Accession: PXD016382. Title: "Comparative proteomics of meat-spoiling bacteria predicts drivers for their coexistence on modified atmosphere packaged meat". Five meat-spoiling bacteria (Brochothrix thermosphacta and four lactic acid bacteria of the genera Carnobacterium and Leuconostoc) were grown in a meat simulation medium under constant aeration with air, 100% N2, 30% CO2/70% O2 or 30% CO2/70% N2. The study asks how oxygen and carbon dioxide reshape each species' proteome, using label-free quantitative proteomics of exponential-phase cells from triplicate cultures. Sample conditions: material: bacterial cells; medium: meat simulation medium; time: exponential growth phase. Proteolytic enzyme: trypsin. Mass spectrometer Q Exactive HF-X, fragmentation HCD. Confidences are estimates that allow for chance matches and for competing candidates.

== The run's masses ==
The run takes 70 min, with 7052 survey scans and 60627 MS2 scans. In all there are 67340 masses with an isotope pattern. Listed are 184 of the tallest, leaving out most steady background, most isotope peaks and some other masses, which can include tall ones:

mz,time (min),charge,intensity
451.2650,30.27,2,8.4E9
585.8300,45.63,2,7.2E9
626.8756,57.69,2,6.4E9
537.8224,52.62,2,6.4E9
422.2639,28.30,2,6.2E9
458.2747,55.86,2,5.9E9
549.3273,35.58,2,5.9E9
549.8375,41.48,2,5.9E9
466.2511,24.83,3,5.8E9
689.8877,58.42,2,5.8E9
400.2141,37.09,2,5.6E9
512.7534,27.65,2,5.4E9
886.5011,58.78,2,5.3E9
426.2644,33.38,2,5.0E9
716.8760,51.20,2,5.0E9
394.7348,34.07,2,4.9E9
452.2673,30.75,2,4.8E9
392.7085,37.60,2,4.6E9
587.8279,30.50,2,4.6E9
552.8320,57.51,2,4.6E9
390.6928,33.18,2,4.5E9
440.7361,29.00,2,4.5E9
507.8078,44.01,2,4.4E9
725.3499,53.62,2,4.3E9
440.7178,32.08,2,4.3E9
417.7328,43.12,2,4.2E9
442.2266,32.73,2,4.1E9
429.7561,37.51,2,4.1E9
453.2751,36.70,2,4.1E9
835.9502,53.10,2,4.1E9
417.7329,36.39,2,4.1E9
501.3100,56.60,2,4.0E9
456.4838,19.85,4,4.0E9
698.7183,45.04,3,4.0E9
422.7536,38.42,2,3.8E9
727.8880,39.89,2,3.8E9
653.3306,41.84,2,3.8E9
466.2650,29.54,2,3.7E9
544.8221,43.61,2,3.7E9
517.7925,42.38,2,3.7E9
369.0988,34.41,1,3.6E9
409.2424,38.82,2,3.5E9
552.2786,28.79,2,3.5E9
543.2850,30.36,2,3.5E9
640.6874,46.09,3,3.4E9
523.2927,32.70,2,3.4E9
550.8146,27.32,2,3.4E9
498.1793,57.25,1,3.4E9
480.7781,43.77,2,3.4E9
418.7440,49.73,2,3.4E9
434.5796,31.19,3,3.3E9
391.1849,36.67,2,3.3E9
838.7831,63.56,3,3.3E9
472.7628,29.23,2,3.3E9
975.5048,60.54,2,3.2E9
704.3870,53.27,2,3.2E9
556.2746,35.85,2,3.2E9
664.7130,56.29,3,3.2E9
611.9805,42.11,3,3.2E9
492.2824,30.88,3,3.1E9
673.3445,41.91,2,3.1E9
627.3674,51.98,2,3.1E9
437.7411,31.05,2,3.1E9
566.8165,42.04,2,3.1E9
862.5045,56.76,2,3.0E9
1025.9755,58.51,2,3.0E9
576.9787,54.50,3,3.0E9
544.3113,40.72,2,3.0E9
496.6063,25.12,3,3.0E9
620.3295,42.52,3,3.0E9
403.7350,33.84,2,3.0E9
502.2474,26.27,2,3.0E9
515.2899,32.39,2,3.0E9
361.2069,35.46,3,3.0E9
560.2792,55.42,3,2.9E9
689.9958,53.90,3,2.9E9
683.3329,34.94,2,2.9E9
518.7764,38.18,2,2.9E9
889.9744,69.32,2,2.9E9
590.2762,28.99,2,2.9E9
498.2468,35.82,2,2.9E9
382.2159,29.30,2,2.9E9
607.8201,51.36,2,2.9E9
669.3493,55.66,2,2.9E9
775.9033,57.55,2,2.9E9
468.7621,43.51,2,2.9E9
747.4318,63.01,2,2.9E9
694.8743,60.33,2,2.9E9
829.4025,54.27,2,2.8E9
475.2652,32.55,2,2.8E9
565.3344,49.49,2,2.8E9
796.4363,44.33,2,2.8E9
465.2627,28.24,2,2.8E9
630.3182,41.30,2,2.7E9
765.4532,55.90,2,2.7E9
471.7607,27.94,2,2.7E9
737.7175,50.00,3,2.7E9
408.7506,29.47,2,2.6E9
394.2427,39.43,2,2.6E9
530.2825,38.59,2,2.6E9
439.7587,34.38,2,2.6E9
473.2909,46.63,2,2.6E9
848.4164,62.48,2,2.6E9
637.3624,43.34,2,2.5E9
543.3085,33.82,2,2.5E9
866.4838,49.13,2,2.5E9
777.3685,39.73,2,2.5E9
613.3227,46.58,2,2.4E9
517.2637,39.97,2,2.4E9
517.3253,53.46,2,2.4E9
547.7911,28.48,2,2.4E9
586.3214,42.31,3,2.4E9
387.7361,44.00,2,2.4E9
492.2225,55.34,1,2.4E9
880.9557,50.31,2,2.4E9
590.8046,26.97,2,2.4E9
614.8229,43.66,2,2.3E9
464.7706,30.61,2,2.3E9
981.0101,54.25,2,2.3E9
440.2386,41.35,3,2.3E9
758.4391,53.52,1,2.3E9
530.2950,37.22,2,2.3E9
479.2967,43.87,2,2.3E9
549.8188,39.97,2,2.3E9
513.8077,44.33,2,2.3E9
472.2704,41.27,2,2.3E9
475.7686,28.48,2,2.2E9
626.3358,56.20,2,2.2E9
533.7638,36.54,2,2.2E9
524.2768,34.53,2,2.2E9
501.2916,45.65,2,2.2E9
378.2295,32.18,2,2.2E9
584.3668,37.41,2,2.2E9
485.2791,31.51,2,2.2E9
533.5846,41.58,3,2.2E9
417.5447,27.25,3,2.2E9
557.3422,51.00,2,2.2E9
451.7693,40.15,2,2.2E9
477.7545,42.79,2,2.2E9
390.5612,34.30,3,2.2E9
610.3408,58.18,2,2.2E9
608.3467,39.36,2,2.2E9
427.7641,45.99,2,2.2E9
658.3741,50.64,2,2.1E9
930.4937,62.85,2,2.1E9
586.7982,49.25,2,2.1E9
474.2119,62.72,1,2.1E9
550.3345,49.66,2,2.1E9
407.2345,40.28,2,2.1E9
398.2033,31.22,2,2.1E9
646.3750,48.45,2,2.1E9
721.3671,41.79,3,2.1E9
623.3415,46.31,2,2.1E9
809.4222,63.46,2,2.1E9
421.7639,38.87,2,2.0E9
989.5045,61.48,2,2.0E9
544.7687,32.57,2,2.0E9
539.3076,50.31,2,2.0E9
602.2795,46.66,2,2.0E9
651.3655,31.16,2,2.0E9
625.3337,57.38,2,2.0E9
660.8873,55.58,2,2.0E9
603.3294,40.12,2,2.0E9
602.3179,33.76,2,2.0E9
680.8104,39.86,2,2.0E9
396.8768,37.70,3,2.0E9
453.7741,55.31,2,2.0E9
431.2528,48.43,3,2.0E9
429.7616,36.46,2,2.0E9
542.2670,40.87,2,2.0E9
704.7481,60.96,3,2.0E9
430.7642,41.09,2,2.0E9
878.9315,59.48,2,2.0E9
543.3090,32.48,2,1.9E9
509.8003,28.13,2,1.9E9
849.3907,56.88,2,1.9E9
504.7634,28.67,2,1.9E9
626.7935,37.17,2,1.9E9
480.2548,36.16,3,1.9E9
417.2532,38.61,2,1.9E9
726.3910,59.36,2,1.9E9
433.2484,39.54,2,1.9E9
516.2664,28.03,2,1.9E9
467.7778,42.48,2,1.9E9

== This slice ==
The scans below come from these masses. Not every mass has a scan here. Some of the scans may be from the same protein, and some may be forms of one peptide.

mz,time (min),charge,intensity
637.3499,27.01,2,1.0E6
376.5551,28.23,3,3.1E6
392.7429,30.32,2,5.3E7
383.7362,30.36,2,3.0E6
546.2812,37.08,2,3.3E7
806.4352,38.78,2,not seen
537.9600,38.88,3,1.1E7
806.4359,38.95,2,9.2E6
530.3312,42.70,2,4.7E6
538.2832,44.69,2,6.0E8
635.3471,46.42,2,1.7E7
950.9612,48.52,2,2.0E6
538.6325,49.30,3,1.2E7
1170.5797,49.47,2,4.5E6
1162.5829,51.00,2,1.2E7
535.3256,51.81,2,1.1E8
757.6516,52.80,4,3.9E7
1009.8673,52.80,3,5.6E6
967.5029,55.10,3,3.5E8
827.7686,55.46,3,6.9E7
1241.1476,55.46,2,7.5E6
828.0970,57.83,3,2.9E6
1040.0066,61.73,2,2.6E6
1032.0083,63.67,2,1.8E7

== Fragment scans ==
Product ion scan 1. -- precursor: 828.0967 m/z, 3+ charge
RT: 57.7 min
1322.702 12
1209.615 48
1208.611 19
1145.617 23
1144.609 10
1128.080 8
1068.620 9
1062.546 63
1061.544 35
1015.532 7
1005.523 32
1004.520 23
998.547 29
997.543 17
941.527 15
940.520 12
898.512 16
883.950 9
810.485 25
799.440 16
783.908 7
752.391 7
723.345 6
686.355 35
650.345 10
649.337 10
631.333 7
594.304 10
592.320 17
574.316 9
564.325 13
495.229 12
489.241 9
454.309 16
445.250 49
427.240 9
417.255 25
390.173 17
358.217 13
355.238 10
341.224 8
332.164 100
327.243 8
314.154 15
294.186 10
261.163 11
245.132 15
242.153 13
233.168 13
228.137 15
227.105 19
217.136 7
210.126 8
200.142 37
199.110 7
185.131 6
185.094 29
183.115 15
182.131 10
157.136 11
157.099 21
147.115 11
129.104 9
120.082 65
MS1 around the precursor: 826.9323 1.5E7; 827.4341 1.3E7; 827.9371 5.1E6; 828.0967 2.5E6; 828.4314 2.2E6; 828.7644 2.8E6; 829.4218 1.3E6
Interpretation: QVPEYVLSAN(deam)YGFGGHNAAVIFK
Chance of being right: 15%
Close rivals: QVPEYVLSANYGFGGHN(deam)AAVIFK, probability 10%; none of these, probability 75%
Too few site-determining ions to place the modification firmly.
Assignments (best match): immonium F at 120.082, a2 at 200.142, b2 at 228.137, y1 at 147.115, y2 at 294.186, y17 2+ at 883.950, y1-H2O at 129.104, y21 2+ at 1128.080, b2-H2O at 210.126, y21 3+ at 752.391, y15 2+ at 783.908

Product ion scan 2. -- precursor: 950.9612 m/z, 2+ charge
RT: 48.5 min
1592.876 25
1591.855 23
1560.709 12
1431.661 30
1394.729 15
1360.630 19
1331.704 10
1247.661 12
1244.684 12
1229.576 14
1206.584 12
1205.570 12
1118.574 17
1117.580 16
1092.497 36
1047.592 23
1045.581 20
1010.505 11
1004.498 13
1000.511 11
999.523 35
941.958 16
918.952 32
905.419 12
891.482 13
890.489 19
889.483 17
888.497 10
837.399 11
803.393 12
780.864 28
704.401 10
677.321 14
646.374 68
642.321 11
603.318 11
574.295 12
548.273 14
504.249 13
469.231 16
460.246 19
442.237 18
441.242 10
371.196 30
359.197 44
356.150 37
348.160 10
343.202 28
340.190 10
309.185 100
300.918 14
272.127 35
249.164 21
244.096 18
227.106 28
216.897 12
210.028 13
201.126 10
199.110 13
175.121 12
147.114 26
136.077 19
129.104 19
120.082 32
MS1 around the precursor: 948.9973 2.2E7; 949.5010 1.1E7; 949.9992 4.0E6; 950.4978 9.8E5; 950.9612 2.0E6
Interpretation: VGDVVAMDDPVAEVQNDK
Chance of being right: 99%
Assignments: y9 at 999.523, b3 at 272.127, y13 at 1431.661, b4 at 371.196, a4 at 343.202, y1 at 147.114, a2 at 129.104, y12 at 1360.630, precursor-H2O 2+ at 941.958, y11 at 1229.576, y4 at 504.249, y7 at 803.393, y5 at 603.318

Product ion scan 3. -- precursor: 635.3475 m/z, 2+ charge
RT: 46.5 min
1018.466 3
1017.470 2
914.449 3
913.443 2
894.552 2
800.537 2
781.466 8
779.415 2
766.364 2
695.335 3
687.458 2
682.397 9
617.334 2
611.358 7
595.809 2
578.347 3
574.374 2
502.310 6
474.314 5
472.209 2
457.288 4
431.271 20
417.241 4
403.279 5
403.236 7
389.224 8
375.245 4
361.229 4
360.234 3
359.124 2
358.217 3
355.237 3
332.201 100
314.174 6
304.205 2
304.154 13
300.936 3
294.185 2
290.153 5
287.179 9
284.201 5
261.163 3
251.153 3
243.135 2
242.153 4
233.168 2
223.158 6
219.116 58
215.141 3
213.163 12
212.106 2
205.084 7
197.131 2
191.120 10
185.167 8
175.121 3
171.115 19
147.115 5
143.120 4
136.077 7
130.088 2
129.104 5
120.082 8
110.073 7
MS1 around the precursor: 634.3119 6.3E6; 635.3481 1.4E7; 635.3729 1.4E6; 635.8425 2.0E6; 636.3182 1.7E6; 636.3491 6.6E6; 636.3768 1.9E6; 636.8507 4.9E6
Interpretation: NSSSLVAPEPLR
Chance of being right: 90%
Assignments: y6 at 682.397, y7 at 781.466, y5 at 611.358, y1 at 175.121, y8 at 894.552, b4-NH3 at 359.124, b5-NH3 at 472.209

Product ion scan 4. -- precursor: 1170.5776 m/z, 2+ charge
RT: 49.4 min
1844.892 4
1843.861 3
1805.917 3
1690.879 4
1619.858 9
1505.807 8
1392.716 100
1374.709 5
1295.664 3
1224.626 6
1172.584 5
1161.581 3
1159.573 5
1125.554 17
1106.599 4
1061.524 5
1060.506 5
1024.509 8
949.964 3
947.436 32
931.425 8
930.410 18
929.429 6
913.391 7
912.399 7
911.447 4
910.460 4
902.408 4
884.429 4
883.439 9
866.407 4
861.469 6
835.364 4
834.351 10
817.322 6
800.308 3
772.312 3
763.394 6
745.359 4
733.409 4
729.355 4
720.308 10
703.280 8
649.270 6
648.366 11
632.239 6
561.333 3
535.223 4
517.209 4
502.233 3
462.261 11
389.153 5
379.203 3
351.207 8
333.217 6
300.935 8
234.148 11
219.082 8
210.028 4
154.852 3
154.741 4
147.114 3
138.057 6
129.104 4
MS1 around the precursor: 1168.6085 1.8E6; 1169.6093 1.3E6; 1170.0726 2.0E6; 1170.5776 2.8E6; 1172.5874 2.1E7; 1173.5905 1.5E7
Interpretation: AM(ox)STQNANIPAVTNFDSVEVSK isolated at M+1
Chance of being right: 99%
Assignments: y13 at 1392.716, b9 at 947.436, b9-NH3 at 930.410, y10 at 1125.554, y4 at 462.261, y2 at 234.148, y6 at 648.366, b7 at 720.308, b8 at 834.351, y15 at 1619.858, b9-CH4SO at 883.439, b7-NH3 at 703.280, y9 at 1024.509, b2 at 219.082, y14 at 1505.807, b6 at 649.270, b8-NH3 at 817.322, y11 at 1224.626, y7 at 763.394, b6-NH3 at 632.239, y3 at 333.217, b9-H2O at 929.429, b4-H2O at 389.153, y13-H2O at 1374.709, y1-H2O at 129.104, b5 at 535.223, y16 at 1690.879, b5-H2O at 517.209, y8 at 910.460, y1 at 147.114, y5 at 561.333, y12 at 1295.664

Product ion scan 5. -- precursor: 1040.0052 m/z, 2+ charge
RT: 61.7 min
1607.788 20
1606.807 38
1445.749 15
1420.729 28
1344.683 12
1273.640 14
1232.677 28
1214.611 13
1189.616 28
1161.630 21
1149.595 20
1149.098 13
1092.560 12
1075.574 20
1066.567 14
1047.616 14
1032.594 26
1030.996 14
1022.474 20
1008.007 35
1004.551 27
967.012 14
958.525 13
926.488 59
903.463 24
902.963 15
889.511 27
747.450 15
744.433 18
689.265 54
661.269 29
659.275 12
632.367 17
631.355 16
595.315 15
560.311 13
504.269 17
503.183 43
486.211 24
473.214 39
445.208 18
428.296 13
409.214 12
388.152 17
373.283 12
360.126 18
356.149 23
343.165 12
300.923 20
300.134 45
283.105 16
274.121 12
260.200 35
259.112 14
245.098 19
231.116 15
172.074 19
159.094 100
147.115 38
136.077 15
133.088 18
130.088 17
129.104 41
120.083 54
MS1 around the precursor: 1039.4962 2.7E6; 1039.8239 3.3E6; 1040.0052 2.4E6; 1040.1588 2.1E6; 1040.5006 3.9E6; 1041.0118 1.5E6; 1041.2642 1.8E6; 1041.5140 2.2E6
Interpretation: M(ox)PDIGEGMAEGDITSWLIK
Chance of being right: 99%
Assignments: immonium W at 159.094, y1-H2O at 129.104, b4 at 473.214, y1 at 147.115, y15 at 1606.807, y2 at 260.200, precursor-CH4SO 2+ at 1008.007, y11 at 1232.677, y13 at 1420.729, y9 at 1032.594, y10 at 1161.630, b2 at 245.098, b3 at 360.126, y1-NH3 at 130.088, y6 at 747.450, precursor-H2O 2+ at 1030.996, y8-NH3 at 958.525, b4-CH4SO at 409.214, b6 at 659.275, y3 at 373.283

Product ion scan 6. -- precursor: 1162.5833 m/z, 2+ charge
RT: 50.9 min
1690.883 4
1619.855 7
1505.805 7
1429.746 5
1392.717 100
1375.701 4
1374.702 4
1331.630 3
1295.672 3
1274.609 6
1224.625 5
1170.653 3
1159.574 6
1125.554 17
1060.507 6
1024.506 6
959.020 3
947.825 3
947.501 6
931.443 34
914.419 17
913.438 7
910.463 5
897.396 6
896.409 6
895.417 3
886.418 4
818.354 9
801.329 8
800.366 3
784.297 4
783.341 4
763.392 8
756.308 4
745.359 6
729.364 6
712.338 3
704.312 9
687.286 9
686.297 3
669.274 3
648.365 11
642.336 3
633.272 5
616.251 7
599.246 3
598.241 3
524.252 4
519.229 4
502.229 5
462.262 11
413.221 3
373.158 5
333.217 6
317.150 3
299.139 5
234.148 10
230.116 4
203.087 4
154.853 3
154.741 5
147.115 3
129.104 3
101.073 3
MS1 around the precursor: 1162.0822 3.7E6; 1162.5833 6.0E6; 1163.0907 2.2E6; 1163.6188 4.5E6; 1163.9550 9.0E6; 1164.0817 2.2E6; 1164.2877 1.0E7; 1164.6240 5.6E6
Interpretation: AMSTQNANIPAVTNFDSVEVSK isolated at M+1
Chance of being right: 99%
Assignments: y13 at 1392.717, b9 at 931.443, y10 at 1125.554, b9-NH3 at 914.419, y6 at 648.365, y4 at 462.262, y2 at 234.148, b7 at 704.312, b8 at 818.354, b7-NH3 at 687.286, b8-NH3 at 801.329, y7 at 763.392, y14 at 1505.805, b9-H2O at 913.438, y15 at 1619.855, b6-NH3 at 616.251, y9 at 1024.506, y3 at 333.217, int STQ-H2O at 299.139, b6 at 633.272, y11 at 1224.625, b4-H2O at 373.158, y8 at 910.463, y13-NH3 at 1375.701, b2 at 203.087, int TQ at 230.116, b5 at 519.229, y13-H2O at 1374.702, y16 at 1690.883, int NANI at 413.221, int STQ at 317.150, y1 at 147.115, y1-H2O at 129.104, immonium Q at 101.073, y12 at 1295.672, b7-H2O at 686.297

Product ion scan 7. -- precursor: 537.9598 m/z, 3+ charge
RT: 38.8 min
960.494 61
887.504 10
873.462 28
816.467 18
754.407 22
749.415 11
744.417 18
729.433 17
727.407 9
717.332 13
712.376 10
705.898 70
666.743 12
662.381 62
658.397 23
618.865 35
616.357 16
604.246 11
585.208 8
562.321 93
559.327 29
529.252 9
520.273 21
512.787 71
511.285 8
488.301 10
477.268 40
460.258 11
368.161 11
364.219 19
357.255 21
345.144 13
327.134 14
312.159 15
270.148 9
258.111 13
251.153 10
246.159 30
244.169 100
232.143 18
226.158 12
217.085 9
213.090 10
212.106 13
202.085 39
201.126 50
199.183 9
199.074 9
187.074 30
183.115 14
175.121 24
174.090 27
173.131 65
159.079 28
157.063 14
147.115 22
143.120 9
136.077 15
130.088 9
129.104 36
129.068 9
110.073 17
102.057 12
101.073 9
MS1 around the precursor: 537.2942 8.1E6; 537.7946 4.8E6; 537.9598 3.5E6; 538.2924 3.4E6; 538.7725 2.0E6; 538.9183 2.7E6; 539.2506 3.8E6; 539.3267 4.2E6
Interpretation: NSSSLVAPEPLREGR
Chance of being right: 99%
Assignments: y10 2+ at 562.321, y9 2+ at 512.787, y13 2+ at 705.898, y12 2+ at 662.381, y8 2+ at 477.268, b2 at 202.085, y11 2+ at 618.865, a2 at 174.090, y1 at 175.121, y6 2+ at 364.219, y2 at 232.143, immonium E at 102.057, y14 2+ at 749.415

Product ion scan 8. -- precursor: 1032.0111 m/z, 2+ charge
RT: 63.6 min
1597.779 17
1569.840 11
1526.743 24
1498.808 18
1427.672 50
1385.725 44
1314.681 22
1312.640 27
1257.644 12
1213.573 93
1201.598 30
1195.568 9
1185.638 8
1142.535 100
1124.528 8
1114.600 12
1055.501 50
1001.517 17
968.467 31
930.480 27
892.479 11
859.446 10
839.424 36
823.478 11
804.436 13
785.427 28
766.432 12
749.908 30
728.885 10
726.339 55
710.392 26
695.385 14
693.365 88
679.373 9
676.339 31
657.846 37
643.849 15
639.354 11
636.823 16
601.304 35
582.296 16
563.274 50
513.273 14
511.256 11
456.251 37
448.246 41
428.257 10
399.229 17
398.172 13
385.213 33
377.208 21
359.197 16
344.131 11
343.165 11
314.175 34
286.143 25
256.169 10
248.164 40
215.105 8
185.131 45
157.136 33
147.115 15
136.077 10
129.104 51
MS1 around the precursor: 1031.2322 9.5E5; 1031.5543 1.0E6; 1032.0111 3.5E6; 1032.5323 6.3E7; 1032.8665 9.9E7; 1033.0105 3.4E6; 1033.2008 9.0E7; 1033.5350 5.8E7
Interpretation: MPDIGEGMAEGDITSWLIK
Chance of being right: 60%
Close rivals: none of these, probability 40%
Assignments: y1-H2O at 129.104, y1 at 147.115, b3 at 344.131

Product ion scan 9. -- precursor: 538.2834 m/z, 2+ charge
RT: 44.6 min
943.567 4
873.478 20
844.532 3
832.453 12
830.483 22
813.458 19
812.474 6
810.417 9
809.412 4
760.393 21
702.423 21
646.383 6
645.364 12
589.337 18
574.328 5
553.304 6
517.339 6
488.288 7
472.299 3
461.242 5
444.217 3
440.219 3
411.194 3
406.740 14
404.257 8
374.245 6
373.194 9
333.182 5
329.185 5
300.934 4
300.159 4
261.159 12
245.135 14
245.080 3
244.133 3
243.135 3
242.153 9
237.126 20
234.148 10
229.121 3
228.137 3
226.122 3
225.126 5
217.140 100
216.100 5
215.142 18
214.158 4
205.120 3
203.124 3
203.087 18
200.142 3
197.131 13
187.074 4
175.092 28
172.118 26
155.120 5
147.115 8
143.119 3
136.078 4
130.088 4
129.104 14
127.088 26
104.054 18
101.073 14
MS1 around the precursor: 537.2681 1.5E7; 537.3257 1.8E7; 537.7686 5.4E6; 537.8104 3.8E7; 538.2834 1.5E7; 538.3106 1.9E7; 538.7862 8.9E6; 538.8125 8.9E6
Interpretation: AMLDALQDAK
Chance of being right: 99%
Assignments: a2 at 175.092, y7 at 760.393, y8 at 873.478, immonium M at 104.054, b2 at 203.087, y1-H2O at 129.104, immonium Q at 101.073, y6 at 645.364, y1 at 147.115, y5 at 574.328, y3 at 333.182, y4 at 461.242, int LDA at 300.159, y1-NH3 at 130.088, y4-NH3 at 444.217, y2-H2O at 200.142
Probably co-isolated: MIQLTNLNK (2+), giving b2 at 245.135, y2 at 261.159, b3 at 373.194, y3 at 374.245, y4 at 488.288, y5 at 589.337, y6 at 702.423, y7 at 830.483, y8 at 943.567

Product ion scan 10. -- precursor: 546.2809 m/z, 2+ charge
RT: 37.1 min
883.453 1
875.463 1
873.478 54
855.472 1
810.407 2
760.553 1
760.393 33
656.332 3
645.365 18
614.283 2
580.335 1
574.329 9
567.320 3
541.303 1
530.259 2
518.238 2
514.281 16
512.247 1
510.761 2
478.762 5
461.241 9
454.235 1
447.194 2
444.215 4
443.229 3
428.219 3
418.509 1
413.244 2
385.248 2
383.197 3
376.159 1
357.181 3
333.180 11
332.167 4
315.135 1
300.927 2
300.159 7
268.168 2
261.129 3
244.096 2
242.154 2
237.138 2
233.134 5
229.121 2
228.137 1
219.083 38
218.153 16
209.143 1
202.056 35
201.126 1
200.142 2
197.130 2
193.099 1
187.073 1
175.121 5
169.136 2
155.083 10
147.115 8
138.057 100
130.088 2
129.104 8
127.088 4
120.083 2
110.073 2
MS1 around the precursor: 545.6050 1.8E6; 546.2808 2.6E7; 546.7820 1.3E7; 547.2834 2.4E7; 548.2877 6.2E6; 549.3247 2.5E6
Relative to scan 9, the neutral mass is about 15.99 Da heavier. Recurring here: that scan's y1, y3, y4, y5, y6, y7 and y8. Moved by the same mass: scan 9's b2 to 219.083.
Interpretation: AM(ox)LDALQDAK
Chance of being right: 99%
Assignments: y8 at 873.478, b2 at 219.083, y7 at 760.393, y6 at 645.365, y2 at 218.153, precursor-CH4SO 2+ at 514.281, y3 at 333.180, b2-CH4SO at 155.083, y5 at 574.329, y4 at 461.241, y1-H2O at 129.104, y1 at 147.115, int LDA at 300.159, int M(ox)L-CO at 233.134, y9-CH4SO 2+ at 478.762, b3 at 332.167, y4-NH3 at 444.215, y4-H2O at 443.229, int DALQ at 428.219, int LQD at 357.181, b4-CH4SO at 383.197, b6-CH4SO at 567.320, int M(ox)L at 261.129, b4 at 447.194, b8-CH4SO at 810.407, y9 2+ at 510.761, int QD at 244.096, y1-NH3 at 130.088, y2-H2O at 200.142, int LDAL at 413.244, int LQ at 242.154, b5 at 518.238, b3-CH4SO at 268.168, int LD at 229.121, b5-CH4SO at 454.235, int QDA at 315.135, int M(ox)LD at 376.159, y2-NH3 at 201.126, int DA at 187.073, y8-H2O at 855.472

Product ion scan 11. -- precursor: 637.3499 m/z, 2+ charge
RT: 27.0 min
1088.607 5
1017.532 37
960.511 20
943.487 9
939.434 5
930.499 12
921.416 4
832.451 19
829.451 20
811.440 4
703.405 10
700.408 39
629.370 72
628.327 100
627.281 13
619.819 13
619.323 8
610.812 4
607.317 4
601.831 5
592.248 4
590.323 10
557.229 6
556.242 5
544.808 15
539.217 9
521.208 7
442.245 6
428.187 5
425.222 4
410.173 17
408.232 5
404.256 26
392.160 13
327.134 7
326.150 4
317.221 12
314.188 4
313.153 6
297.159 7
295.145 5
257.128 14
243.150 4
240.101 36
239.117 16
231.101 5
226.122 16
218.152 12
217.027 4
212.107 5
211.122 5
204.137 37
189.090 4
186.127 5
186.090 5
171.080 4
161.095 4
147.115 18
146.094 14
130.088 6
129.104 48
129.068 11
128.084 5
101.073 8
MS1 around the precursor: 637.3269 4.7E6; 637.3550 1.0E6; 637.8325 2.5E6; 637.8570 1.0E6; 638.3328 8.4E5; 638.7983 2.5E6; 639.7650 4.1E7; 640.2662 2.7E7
Interpretation: ANKQELADSVAK
Chance of being right: 75%
Close rivals: none of these, probability 25%
Assignments: y1-H2O at 129.104, y4 at 404.256, y9 at 960.511, y8 at 832.451, y1 at 147.115, y10 2+ at 544.808, y2 at 218.152, y3 at 317.221, y6 at 590.323, y7 at 703.405, y9-NH3 at 943.487, immonium Q at 101.073, b3-NH3 at 297.159, b4 at 442.245, y1-NH3 at 130.088, b2 at 186.090, y11 2+ at 601.831, y10 at 1088.607, b4-NH3 at 425.222, b3 at 314.188

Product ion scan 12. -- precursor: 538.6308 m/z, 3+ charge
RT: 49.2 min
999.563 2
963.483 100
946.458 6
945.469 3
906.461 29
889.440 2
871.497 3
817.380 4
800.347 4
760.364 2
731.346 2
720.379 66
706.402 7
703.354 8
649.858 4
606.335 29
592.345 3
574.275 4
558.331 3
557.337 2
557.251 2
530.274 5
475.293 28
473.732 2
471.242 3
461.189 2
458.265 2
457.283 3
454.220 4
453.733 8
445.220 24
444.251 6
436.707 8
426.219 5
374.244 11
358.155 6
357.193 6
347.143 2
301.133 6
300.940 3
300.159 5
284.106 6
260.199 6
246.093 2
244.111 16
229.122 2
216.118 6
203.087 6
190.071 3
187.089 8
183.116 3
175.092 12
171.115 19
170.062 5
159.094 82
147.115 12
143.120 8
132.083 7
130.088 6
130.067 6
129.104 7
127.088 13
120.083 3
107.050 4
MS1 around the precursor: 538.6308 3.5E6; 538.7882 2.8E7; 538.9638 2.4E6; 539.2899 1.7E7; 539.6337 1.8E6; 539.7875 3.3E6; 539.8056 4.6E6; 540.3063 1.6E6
Relative to scan 9, the neutral mass is about 538.32 Da heavier. Shared peaks include that scan's b2 and y1. Moved by the same mass: scan 9's y3 to 871.497 (y8 here), y4 to 999.563 (y9 here).
Interpretation: AMLDALQDAKLPAEK
Chance of being right: 90%
Assignments: y1 at 147.115, a2 at 175.092, y1-H2O at 129.104, y13 2+ at 706.402, y1-NH3 at 130.088, b2 at 203.087, y4 at 444.251, y12 2+ at 649.858, y11 2+ at 592.345, y8 at 871.497, y9 at 999.563, y5 at 557.337

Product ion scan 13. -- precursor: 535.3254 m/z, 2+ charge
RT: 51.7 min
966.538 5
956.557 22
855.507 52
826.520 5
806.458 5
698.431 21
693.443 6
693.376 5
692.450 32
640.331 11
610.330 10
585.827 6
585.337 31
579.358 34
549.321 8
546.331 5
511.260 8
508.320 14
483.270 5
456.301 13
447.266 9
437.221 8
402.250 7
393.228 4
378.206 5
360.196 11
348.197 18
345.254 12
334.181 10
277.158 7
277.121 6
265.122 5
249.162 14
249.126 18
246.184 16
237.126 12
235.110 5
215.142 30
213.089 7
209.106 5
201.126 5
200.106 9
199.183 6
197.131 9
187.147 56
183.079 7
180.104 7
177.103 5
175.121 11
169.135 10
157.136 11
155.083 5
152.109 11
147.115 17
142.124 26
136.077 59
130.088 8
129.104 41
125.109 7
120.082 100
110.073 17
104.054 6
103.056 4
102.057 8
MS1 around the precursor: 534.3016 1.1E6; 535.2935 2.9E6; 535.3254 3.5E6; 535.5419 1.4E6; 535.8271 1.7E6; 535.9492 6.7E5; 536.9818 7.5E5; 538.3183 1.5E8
Interpretation: LTYLAYVVK
Chance of being right: 99%
Assignments: immonium Y at 136.077, a2 at 187.147, y7 at 855.507, y1-H2O at 129.104, y5 at 579.358, y6 at 692.450, b2 at 215.142, y8 at 956.557, int YLA at 348.197, y1 at 147.115, y2 at 246.184, y4 at 508.320, y3 at 345.254, b3-H2O at 360.196, int AYV at 334.181, b2-H2O at 197.131, int LAYV at 447.266, int YLAY at 511.260, y1-NH3 at 130.088, b7-H2O at 806.458, b3 at 378.206

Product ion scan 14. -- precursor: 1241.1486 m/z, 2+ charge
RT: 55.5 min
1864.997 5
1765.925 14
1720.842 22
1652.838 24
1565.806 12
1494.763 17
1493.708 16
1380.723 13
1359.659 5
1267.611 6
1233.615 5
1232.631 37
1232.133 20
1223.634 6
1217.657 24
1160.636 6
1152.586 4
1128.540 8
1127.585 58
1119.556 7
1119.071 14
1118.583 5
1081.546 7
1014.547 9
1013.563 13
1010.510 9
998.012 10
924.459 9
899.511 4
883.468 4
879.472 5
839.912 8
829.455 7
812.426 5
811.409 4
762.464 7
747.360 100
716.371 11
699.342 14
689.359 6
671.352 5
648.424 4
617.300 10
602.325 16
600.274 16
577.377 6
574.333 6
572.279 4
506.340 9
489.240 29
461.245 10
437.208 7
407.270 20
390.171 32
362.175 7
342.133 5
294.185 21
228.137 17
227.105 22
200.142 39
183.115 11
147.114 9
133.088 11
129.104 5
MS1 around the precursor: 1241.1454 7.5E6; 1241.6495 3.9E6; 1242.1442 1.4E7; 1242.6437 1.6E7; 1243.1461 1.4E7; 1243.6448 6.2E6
Interpretation: QVPEYVLSANYGFGGHNAAVIFK
Chance of being right: 99%
Assignments: y21 2+ at 1127.585, a2 at 200.142, precursor-NH3 2+ at 1232.631, int PEY at 390.171, int VPEY at 489.240, y12 at 1217.657, y16 at 1652.838, int PE at 227.105, y2 at 294.185, precursor-H2O 2+ at 1232.133, y3 at 407.270, b2 at 228.137, y14 at 1494.763, int PEYVL at 602.325, b5-NH3 at 600.274, y17 at 1765.925, b6-NH3 at 699.342, y21-NH3 2+ at 1119.071, y13 at 1380.723, y10 at 1013.563, y15 at 1565.806, b6 at 716.371, b5 at 617.300, y4 at 506.340, y1 at 147.114, b4-NH3 at 437.208, b7 at 829.455, y7 at 762.464, y11 at 1160.636, y5 at 577.377, int PEYVLS at 689.359, y21-H2O 2+ at 1118.583, y1-H2O at 129.104, y18 at 1864.997, b7-NH3 at 812.426, y17 2+ at 883.468

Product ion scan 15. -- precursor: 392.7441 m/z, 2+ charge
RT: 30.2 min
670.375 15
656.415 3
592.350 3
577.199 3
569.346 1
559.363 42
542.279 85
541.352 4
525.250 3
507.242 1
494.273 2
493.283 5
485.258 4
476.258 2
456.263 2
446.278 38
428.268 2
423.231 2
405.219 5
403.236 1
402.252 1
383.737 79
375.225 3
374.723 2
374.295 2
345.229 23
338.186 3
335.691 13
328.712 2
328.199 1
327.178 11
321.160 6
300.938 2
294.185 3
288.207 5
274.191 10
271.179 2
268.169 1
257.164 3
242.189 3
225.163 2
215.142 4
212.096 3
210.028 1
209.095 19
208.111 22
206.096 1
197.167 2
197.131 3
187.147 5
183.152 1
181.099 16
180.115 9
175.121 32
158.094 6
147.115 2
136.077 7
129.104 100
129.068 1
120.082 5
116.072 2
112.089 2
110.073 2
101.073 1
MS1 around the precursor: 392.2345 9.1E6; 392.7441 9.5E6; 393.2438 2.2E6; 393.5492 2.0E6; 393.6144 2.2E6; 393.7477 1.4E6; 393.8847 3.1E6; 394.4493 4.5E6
Interpretation: QPLTAVR
Chance of being right: 99%
Assignments: precursor-H2O 2+ at 383.737, y5 at 559.363, y4 at 446.278, y1 at 175.121, y3 at 345.229, b2-H2O at 208.111, b2-NH3 at 209.095, y2 at 274.191, y1-NH3 at 158.094, int LT-CO at 187.147, b5-H2O at 493.283, int LT at 215.142, y5-H2O at 541.352, y2-NH3 at 257.164, int LT-H2O at 197.131, y6 at 656.415, b6-H2O at 592.350, b4-NH3 at 423.231, immonium R-NH3 at 112.089, y6 2+ at 328.712, y4-H2O at 428.268, y5-H2O 2+ at 271.179, a1 at 101.073, y3-NH3 at 328.199

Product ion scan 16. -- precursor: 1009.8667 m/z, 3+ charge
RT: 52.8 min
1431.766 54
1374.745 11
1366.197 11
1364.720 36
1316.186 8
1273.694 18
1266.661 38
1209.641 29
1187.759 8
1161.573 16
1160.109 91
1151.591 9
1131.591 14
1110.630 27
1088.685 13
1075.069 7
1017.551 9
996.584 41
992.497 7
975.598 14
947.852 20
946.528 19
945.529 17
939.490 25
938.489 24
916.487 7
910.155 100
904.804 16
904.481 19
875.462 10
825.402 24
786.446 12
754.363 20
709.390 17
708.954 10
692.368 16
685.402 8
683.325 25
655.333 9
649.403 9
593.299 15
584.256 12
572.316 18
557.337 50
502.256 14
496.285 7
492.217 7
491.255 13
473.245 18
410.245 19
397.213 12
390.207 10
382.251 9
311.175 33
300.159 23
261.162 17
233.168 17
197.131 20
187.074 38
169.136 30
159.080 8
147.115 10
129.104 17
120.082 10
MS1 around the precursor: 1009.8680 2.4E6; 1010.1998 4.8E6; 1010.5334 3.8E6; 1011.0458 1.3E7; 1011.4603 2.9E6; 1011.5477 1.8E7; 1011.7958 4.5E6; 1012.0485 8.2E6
Interpretation: GELPVNVGNDEQDEDTKVINLVTTATKK
Chance of being right: 90%
Assignments: y25 3+ at 910.155, y21 2+ at 1160.109, b2 at 187.074, y23 2+ at 1266.661, y25 2+ at 1364.720, int PVN at 311.175, y22 2+ at 1209.641, b3 at 300.159, y26 3+ at 947.852, int PVNV at 410.245, y1-H2O at 129.104, b7 at 709.390, b7-NH3 at 692.368, b6-NH3 at 593.299, y9 at 975.598, y20 2+ at 1131.591, y10 at 1088.685, b4 at 397.213, y1 at 147.115, y13 2+ at 708.954, y6 at 649.403, y21-NH3 2+ at 1151.591, a2 at 159.080, y24 2+ at 1316.186, y11 at 1187.759, b5 at 496.285

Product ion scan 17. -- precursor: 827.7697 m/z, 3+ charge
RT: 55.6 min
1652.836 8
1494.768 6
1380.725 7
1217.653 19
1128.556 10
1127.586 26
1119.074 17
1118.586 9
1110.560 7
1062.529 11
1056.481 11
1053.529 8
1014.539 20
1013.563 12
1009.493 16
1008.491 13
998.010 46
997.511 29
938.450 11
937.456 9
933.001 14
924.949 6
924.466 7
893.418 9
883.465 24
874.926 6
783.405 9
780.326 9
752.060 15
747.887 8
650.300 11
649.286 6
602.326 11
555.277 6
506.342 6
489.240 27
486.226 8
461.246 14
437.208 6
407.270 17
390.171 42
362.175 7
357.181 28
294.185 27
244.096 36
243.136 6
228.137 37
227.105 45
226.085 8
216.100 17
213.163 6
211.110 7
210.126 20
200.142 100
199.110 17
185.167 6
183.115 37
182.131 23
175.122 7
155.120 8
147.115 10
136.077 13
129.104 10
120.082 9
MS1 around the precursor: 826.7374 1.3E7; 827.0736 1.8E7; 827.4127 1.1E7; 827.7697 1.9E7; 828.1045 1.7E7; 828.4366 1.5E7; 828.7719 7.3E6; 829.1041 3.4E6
Same neutral mass as scan 14, in a different charge state and at about the same time. Shared peaks include scan 14's y4, y10, y12, y13, y14, y16, y17 2+ and y21 2+.
Interpretation: QVPEYVLSANYGFGGHNAAVIFK
Chance of being right: 98%
Assignments: a2 at 200.142, int PE at 227.105, int PEY at 390.171, b2 at 228.137, y2 at 294.185, int VPEY at 489.240, y21 2+ at 1127.586, y17 2+ at 883.465, b2-H2O at 210.126, y19 2+ at 1014.539, y12 at 1217.653, y3 at 407.270, y21-NH3 2+ at 1119.074, int PE-CO at 199.110, y21 3+ at 752.060, y18 2+ at 933.001, immonium Y at 136.077, y10 at 1013.563, int PEYVL at 602.326, y1 at 147.115, y1-H2O at 129.104, y15 2+ at 783.405, y21-H2O 2+ at 1118.586, immonium F at 120.082, y16 at 1652.836, y14 2+ at 747.887, y13 at 1380.725, b2-NH3 at 211.110, y14 at 1494.768, int VL-CO at 185.167, y4 at 506.342, int VL at 213.163, b4-NH3 at 437.208
Probably co-isolated: NELEPLASVDKNIYLMDETER (3+), giving y1 at 175.122, b2 at 244.096, b3 at 357.181, b4 at 486.226, y5 at 649.286, y6 at 780.326, y7 at 893.418, y8 at 1056.481

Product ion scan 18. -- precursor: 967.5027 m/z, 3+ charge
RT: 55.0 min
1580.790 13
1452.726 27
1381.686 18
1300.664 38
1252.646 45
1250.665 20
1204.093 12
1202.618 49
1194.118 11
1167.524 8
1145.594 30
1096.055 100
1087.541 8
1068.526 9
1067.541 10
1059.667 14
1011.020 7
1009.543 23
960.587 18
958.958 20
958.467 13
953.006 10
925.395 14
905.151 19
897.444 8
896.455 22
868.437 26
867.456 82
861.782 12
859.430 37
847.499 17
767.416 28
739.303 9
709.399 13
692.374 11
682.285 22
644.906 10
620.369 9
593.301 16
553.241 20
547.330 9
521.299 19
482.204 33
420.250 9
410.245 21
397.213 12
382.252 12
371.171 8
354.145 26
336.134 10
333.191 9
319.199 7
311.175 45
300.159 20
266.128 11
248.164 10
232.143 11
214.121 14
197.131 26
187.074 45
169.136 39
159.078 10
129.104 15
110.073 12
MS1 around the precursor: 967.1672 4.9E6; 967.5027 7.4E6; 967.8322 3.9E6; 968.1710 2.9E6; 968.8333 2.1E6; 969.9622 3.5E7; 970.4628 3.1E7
Interpretation: GELPVNVGNDEQDEDTKVINLVTTATK isolated at M+1
Chance of being right: 99%
Assignments: y20 2+ at 1096.055, y24 3+ at 867.456, y22 2+ at 1202.618, int PVN at 311.175, b2 at 187.074, y24 2+ at 1300.664, y21 2+ at 1145.594, int PVNV at 410.245, b3 at 300.159, y5 at 521.299, y25 3+ at 905.151, y9 at 960.587, y8 at 847.499, b6-NH3 at 593.301, y1-H2O at 129.104, b7 at 709.399, b4 at 397.213, b7-NH3 at 692.374, y17 2+ at 953.006, y12 2+ at 644.906, a2 at 159.078, y19 2+ at 1067.541, y2 at 248.164, y6 at 620.369, y4 at 420.250, y20-NH3 2+ at 1087.541, y3 at 319.199

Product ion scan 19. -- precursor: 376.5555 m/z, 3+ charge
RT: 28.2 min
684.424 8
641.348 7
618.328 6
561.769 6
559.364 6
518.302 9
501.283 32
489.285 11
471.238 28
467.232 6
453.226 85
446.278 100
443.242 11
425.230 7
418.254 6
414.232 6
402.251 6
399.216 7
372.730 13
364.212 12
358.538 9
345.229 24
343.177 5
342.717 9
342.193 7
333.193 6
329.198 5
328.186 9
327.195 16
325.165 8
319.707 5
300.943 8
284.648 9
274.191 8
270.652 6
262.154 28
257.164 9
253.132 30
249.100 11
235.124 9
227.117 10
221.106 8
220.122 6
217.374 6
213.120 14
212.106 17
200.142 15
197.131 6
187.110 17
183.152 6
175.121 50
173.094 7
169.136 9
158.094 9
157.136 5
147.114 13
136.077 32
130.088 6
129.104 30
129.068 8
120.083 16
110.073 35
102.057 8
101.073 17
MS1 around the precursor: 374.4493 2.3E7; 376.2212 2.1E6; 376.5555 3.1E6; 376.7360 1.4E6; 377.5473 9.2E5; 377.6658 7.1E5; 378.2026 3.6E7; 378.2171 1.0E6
Interpretation: EGRQPLTAVR isolated at M+1
Chance of being right: 99%
Assignments: y4 at 446.278, b4-H2O at 453.226, y1 at 175.121, b4 at 471.238, y3 at 345.229, immonium Q at 101.073, a4 at 443.242, b4-H2O 2+ at 227.117, y1-NH3 at 158.094, b5 2+ at 284.648, y2-NH3 at 257.164, b3-H2O at 325.165, y2 at 274.191, a1 at 102.057, int GRQ at 342.193, y5 at 559.364, y6-H2O 2+ at 319.707, b3 at 343.177

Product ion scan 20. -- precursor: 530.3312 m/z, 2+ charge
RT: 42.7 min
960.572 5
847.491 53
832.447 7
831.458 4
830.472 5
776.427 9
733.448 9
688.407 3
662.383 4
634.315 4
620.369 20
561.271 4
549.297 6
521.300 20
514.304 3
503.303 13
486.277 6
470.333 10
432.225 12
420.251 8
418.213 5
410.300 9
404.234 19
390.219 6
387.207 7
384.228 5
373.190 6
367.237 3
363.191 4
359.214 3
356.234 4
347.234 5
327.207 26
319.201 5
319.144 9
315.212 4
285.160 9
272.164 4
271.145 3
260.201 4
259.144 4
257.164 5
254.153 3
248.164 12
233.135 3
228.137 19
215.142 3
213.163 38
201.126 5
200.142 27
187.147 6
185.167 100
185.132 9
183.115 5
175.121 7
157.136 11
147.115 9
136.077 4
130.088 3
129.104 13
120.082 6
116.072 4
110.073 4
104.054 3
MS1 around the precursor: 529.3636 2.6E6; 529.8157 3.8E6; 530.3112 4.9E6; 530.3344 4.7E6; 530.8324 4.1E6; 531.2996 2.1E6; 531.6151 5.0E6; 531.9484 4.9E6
Interpretation: VINLVTTATK
Chance of being right: 99%
Assignments: a2 at 185.167, y8 at 847.491, b2 at 213.163, int IN-CO at 200.142, b3 at 327.207, y5 at 521.300, y6 at 620.369, int IN at 228.137, y1-H2O at 129.104, y2 at 248.164, y1 at 147.115, y7 at 733.448, y4 at 420.251, int VT at 201.126, int VT-H2O at 183.115, y8-NH3 at 830.472, y3 at 319.201, y1-NH3 at 130.088
Probably co-isolated: VLANLSVDTK (2+), giving y3 at 363.191, y5 at 549.297, y6 at 662.383, y7 at 776.427

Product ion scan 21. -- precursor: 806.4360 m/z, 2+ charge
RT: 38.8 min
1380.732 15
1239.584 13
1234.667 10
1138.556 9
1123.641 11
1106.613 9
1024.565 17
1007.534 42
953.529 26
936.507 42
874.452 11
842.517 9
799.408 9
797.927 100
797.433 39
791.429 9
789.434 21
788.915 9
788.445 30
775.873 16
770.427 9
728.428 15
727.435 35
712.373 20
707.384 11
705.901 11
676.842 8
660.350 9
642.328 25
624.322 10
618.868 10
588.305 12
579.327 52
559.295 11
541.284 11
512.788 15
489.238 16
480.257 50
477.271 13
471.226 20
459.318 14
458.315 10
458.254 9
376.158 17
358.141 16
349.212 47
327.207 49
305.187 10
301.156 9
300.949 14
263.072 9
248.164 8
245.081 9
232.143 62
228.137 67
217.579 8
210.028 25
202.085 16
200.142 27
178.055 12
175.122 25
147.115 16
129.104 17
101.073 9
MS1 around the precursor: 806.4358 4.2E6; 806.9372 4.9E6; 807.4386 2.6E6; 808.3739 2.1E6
The same neutral mass as scan 7, in a different charge state and at about the same time. Shared peaks include that scan's b2, y1, y2, y8 2+, y9 2+, y11 2+ and y13 2+.
Interpretation: NSSSLVAPEPLREGR
Chance of being right: 99%
Assignments: precursor-NH3 2+ at 797.927, y2 at 232.143, y8-NH3 at 936.507, y9-NH3 at 1007.534, precursor-H2O 2+ at 797.433, y6 at 727.435, y8 at 953.529, b7-NH3 at 642.328, y1 at 175.122, b5-H2O at 471.226, b4 at 376.158, y9 at 1024.565, b4-H2O at 358.141, b5 at 489.238, b2 at 202.085, y9 2+ at 512.788, b13 at 1380.732, y8 2+ at 477.271, b6 at 588.305, y13 2+ at 705.901, y10 at 1123.641, y11 2+ at 618.868, b12-NH3 at 1234.667, y10-NH3 at 1106.613

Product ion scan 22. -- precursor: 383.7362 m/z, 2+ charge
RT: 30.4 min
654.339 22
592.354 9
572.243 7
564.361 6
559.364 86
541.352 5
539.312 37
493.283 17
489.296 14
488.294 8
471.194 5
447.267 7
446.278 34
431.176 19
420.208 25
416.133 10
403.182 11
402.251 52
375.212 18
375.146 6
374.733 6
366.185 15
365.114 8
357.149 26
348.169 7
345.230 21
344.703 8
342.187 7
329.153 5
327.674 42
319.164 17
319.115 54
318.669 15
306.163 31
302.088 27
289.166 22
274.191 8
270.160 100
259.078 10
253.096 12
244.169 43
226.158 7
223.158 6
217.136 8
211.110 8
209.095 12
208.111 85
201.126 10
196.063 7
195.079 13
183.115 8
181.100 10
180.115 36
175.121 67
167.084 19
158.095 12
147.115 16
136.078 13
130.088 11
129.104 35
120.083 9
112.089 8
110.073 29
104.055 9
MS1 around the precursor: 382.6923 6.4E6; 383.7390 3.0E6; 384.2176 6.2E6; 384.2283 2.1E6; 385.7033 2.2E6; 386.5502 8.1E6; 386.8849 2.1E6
Interpretation: unassigned

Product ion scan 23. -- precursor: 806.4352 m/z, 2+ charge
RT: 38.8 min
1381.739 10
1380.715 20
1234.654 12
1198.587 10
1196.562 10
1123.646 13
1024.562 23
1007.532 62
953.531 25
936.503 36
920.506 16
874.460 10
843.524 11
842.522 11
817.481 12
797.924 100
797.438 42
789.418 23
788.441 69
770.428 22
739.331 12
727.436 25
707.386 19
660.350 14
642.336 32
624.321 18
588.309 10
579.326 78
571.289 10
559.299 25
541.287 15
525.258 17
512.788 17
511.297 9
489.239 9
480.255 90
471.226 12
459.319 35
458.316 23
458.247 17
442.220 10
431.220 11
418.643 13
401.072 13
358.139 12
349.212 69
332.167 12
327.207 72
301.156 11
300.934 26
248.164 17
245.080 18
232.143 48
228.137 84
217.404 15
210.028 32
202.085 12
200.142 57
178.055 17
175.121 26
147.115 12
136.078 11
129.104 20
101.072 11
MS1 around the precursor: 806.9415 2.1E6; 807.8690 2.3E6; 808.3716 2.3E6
The same precursor as scan 21 and at about the same time. The peaks in common include scan 21's b13, y1, y2, y6, y8, y9, y9 2+ and y10.
Interpretation: NSSSLVAPEPLREGR
Chance of being right: 90%
Assignments: precursor-NH3 2+ at 797.924, y9-NH3 at 1007.532, y2 at 232.143, precursor-H2O 2+ at 797.438, y8-NH3 at 936.503, y1 at 175.121, y8 at 953.531, y6 at 727.436, y9 at 1024.562, b13 at 1380.715, y9 2+ at 512.788, y10 at 1123.646, b5-H2O at 471.226, b4-H2O at 358.139, b2 at 202.085, b12-NH3 at 1234.654, b6-NH3 at 571.289, b6 at 588.309, b5 at 489.239

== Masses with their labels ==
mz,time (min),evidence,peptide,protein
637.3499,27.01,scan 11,ANKQELADSVAK (uncertain),-
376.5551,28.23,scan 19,EGRQPLTAVR isolated at M+1,Dihydrolipoamide acetyltransferase component of pyruvate dehydrogenase complex (A0AB35G0A4)
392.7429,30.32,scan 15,QPLTAVR,Dihydrolipoamide acetyltransferase component of pyruvate dehydrogenase complex (A0AB35G0A4)
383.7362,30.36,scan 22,not assigned,-
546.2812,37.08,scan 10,AM(ox)LDALQDAK,fabF
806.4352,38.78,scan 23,NSSSLVAPEPLREGR,Dihydrolipoamide acetyltransferase component of pyruvate dehydrogenase complex (A0AB35G0A4)
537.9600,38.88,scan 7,NSSSLVAPEPLREGR,Dihydrolipoamide acetyltransferase component of pyruvate dehydrogenase complex (A0AB35G0A4)
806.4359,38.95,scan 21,NSSSLVAPEPLREGR,Dihydrolipoamide acetyltransferase component of pyruvate dehydrogenase complex (A0AB35G0A4)
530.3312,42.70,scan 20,VINLVTTATK,fabF
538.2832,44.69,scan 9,AMLDALQDAK,fabF
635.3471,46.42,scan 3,NSSSLVAPEPLR,Dihydrolipoamide acetyltransferase component of pyruvate dehydrogenase complex (A0AB35G0A4)
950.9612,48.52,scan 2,VGDVVAMDDPVAEVQNDK,Dihydrolipoamide acetyltransferase component of pyruvate dehydrogenase complex (A0AB35G0A4)
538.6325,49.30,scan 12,AMLDALQDAKLPAEK,fabF
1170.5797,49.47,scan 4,AM(ox)STQNANIPAVTNFDSVEVSK isolated at M+1,Dihydrolipoamide acetyltransferase component of pyruvate dehydrogenase complex (A0AB35G0A4)
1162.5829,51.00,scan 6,AMSTQNANIPAVTNFDSVEVSK isolated at M+1,Dihydrolipoamide acetyltransferase component of pyruvate dehydrogenase complex (A0AB35G0A4)
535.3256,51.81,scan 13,LTYLAYVVK,Dihydrolipoamide acetyltransferase component of pyruvate dehydrogenase complex (A0AB35G0A4)
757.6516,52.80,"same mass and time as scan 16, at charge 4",GELPVNVGNDEQDEDTKVINLVTTATKK,fabF
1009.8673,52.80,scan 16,GELPVNVGNDEQDEDTKVINLVTTATKK,fabF
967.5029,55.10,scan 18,GELPVNVGNDEQDEDTKVINLVTTATK isolated at M+1,fabF
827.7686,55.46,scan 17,QVPEYVLSANYGFGGHNAAVIFK,fabF
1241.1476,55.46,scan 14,QVPEYVLSANYGFGGHNAAVIFK,fabF
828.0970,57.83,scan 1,QVPEYVLSAN(deam)YGFGGHNAAVIFK (only a guess),"fabF, if the peptide is right"
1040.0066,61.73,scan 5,M(ox)PDIGEGMAEGDITSWLIK,Dihydrolipoamide acetyltransferase component of pyruvate dehydrogenase complex (A0AB35G0A4)
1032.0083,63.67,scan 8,MPDIGEGMAEGDITSWLIK (uncertain),"Dihydrolipoamide acetyltransferase component of pyruvate dehydrogenase complex (A0AB35G0A4), if the peptide is right"

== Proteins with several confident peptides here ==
- Scans 2, 3, 4, 5, 6, 7, 13, 15, 19, 21 and 23: 8 peptides of Dihydrolipoamide acetyltransferase component of pyruvate dehydrogenase complex (KII88_07210, A0AB35G0A4). These scans cover residues 7-43, 184-205, 211-232 and 251-259 of its 427 residues. Scan 8 may belong here too.
- Scans 9, 10, 12, 14, 16, 17, 18 and 20: 6 peptides of 3-oxoacyl-[acyl-carrier-protein] synthase 2 (fabF, A0AB35FXD6). These scans cover residues 288-302 and 364-414 of its 420 residues. Scan 1 may belong here too.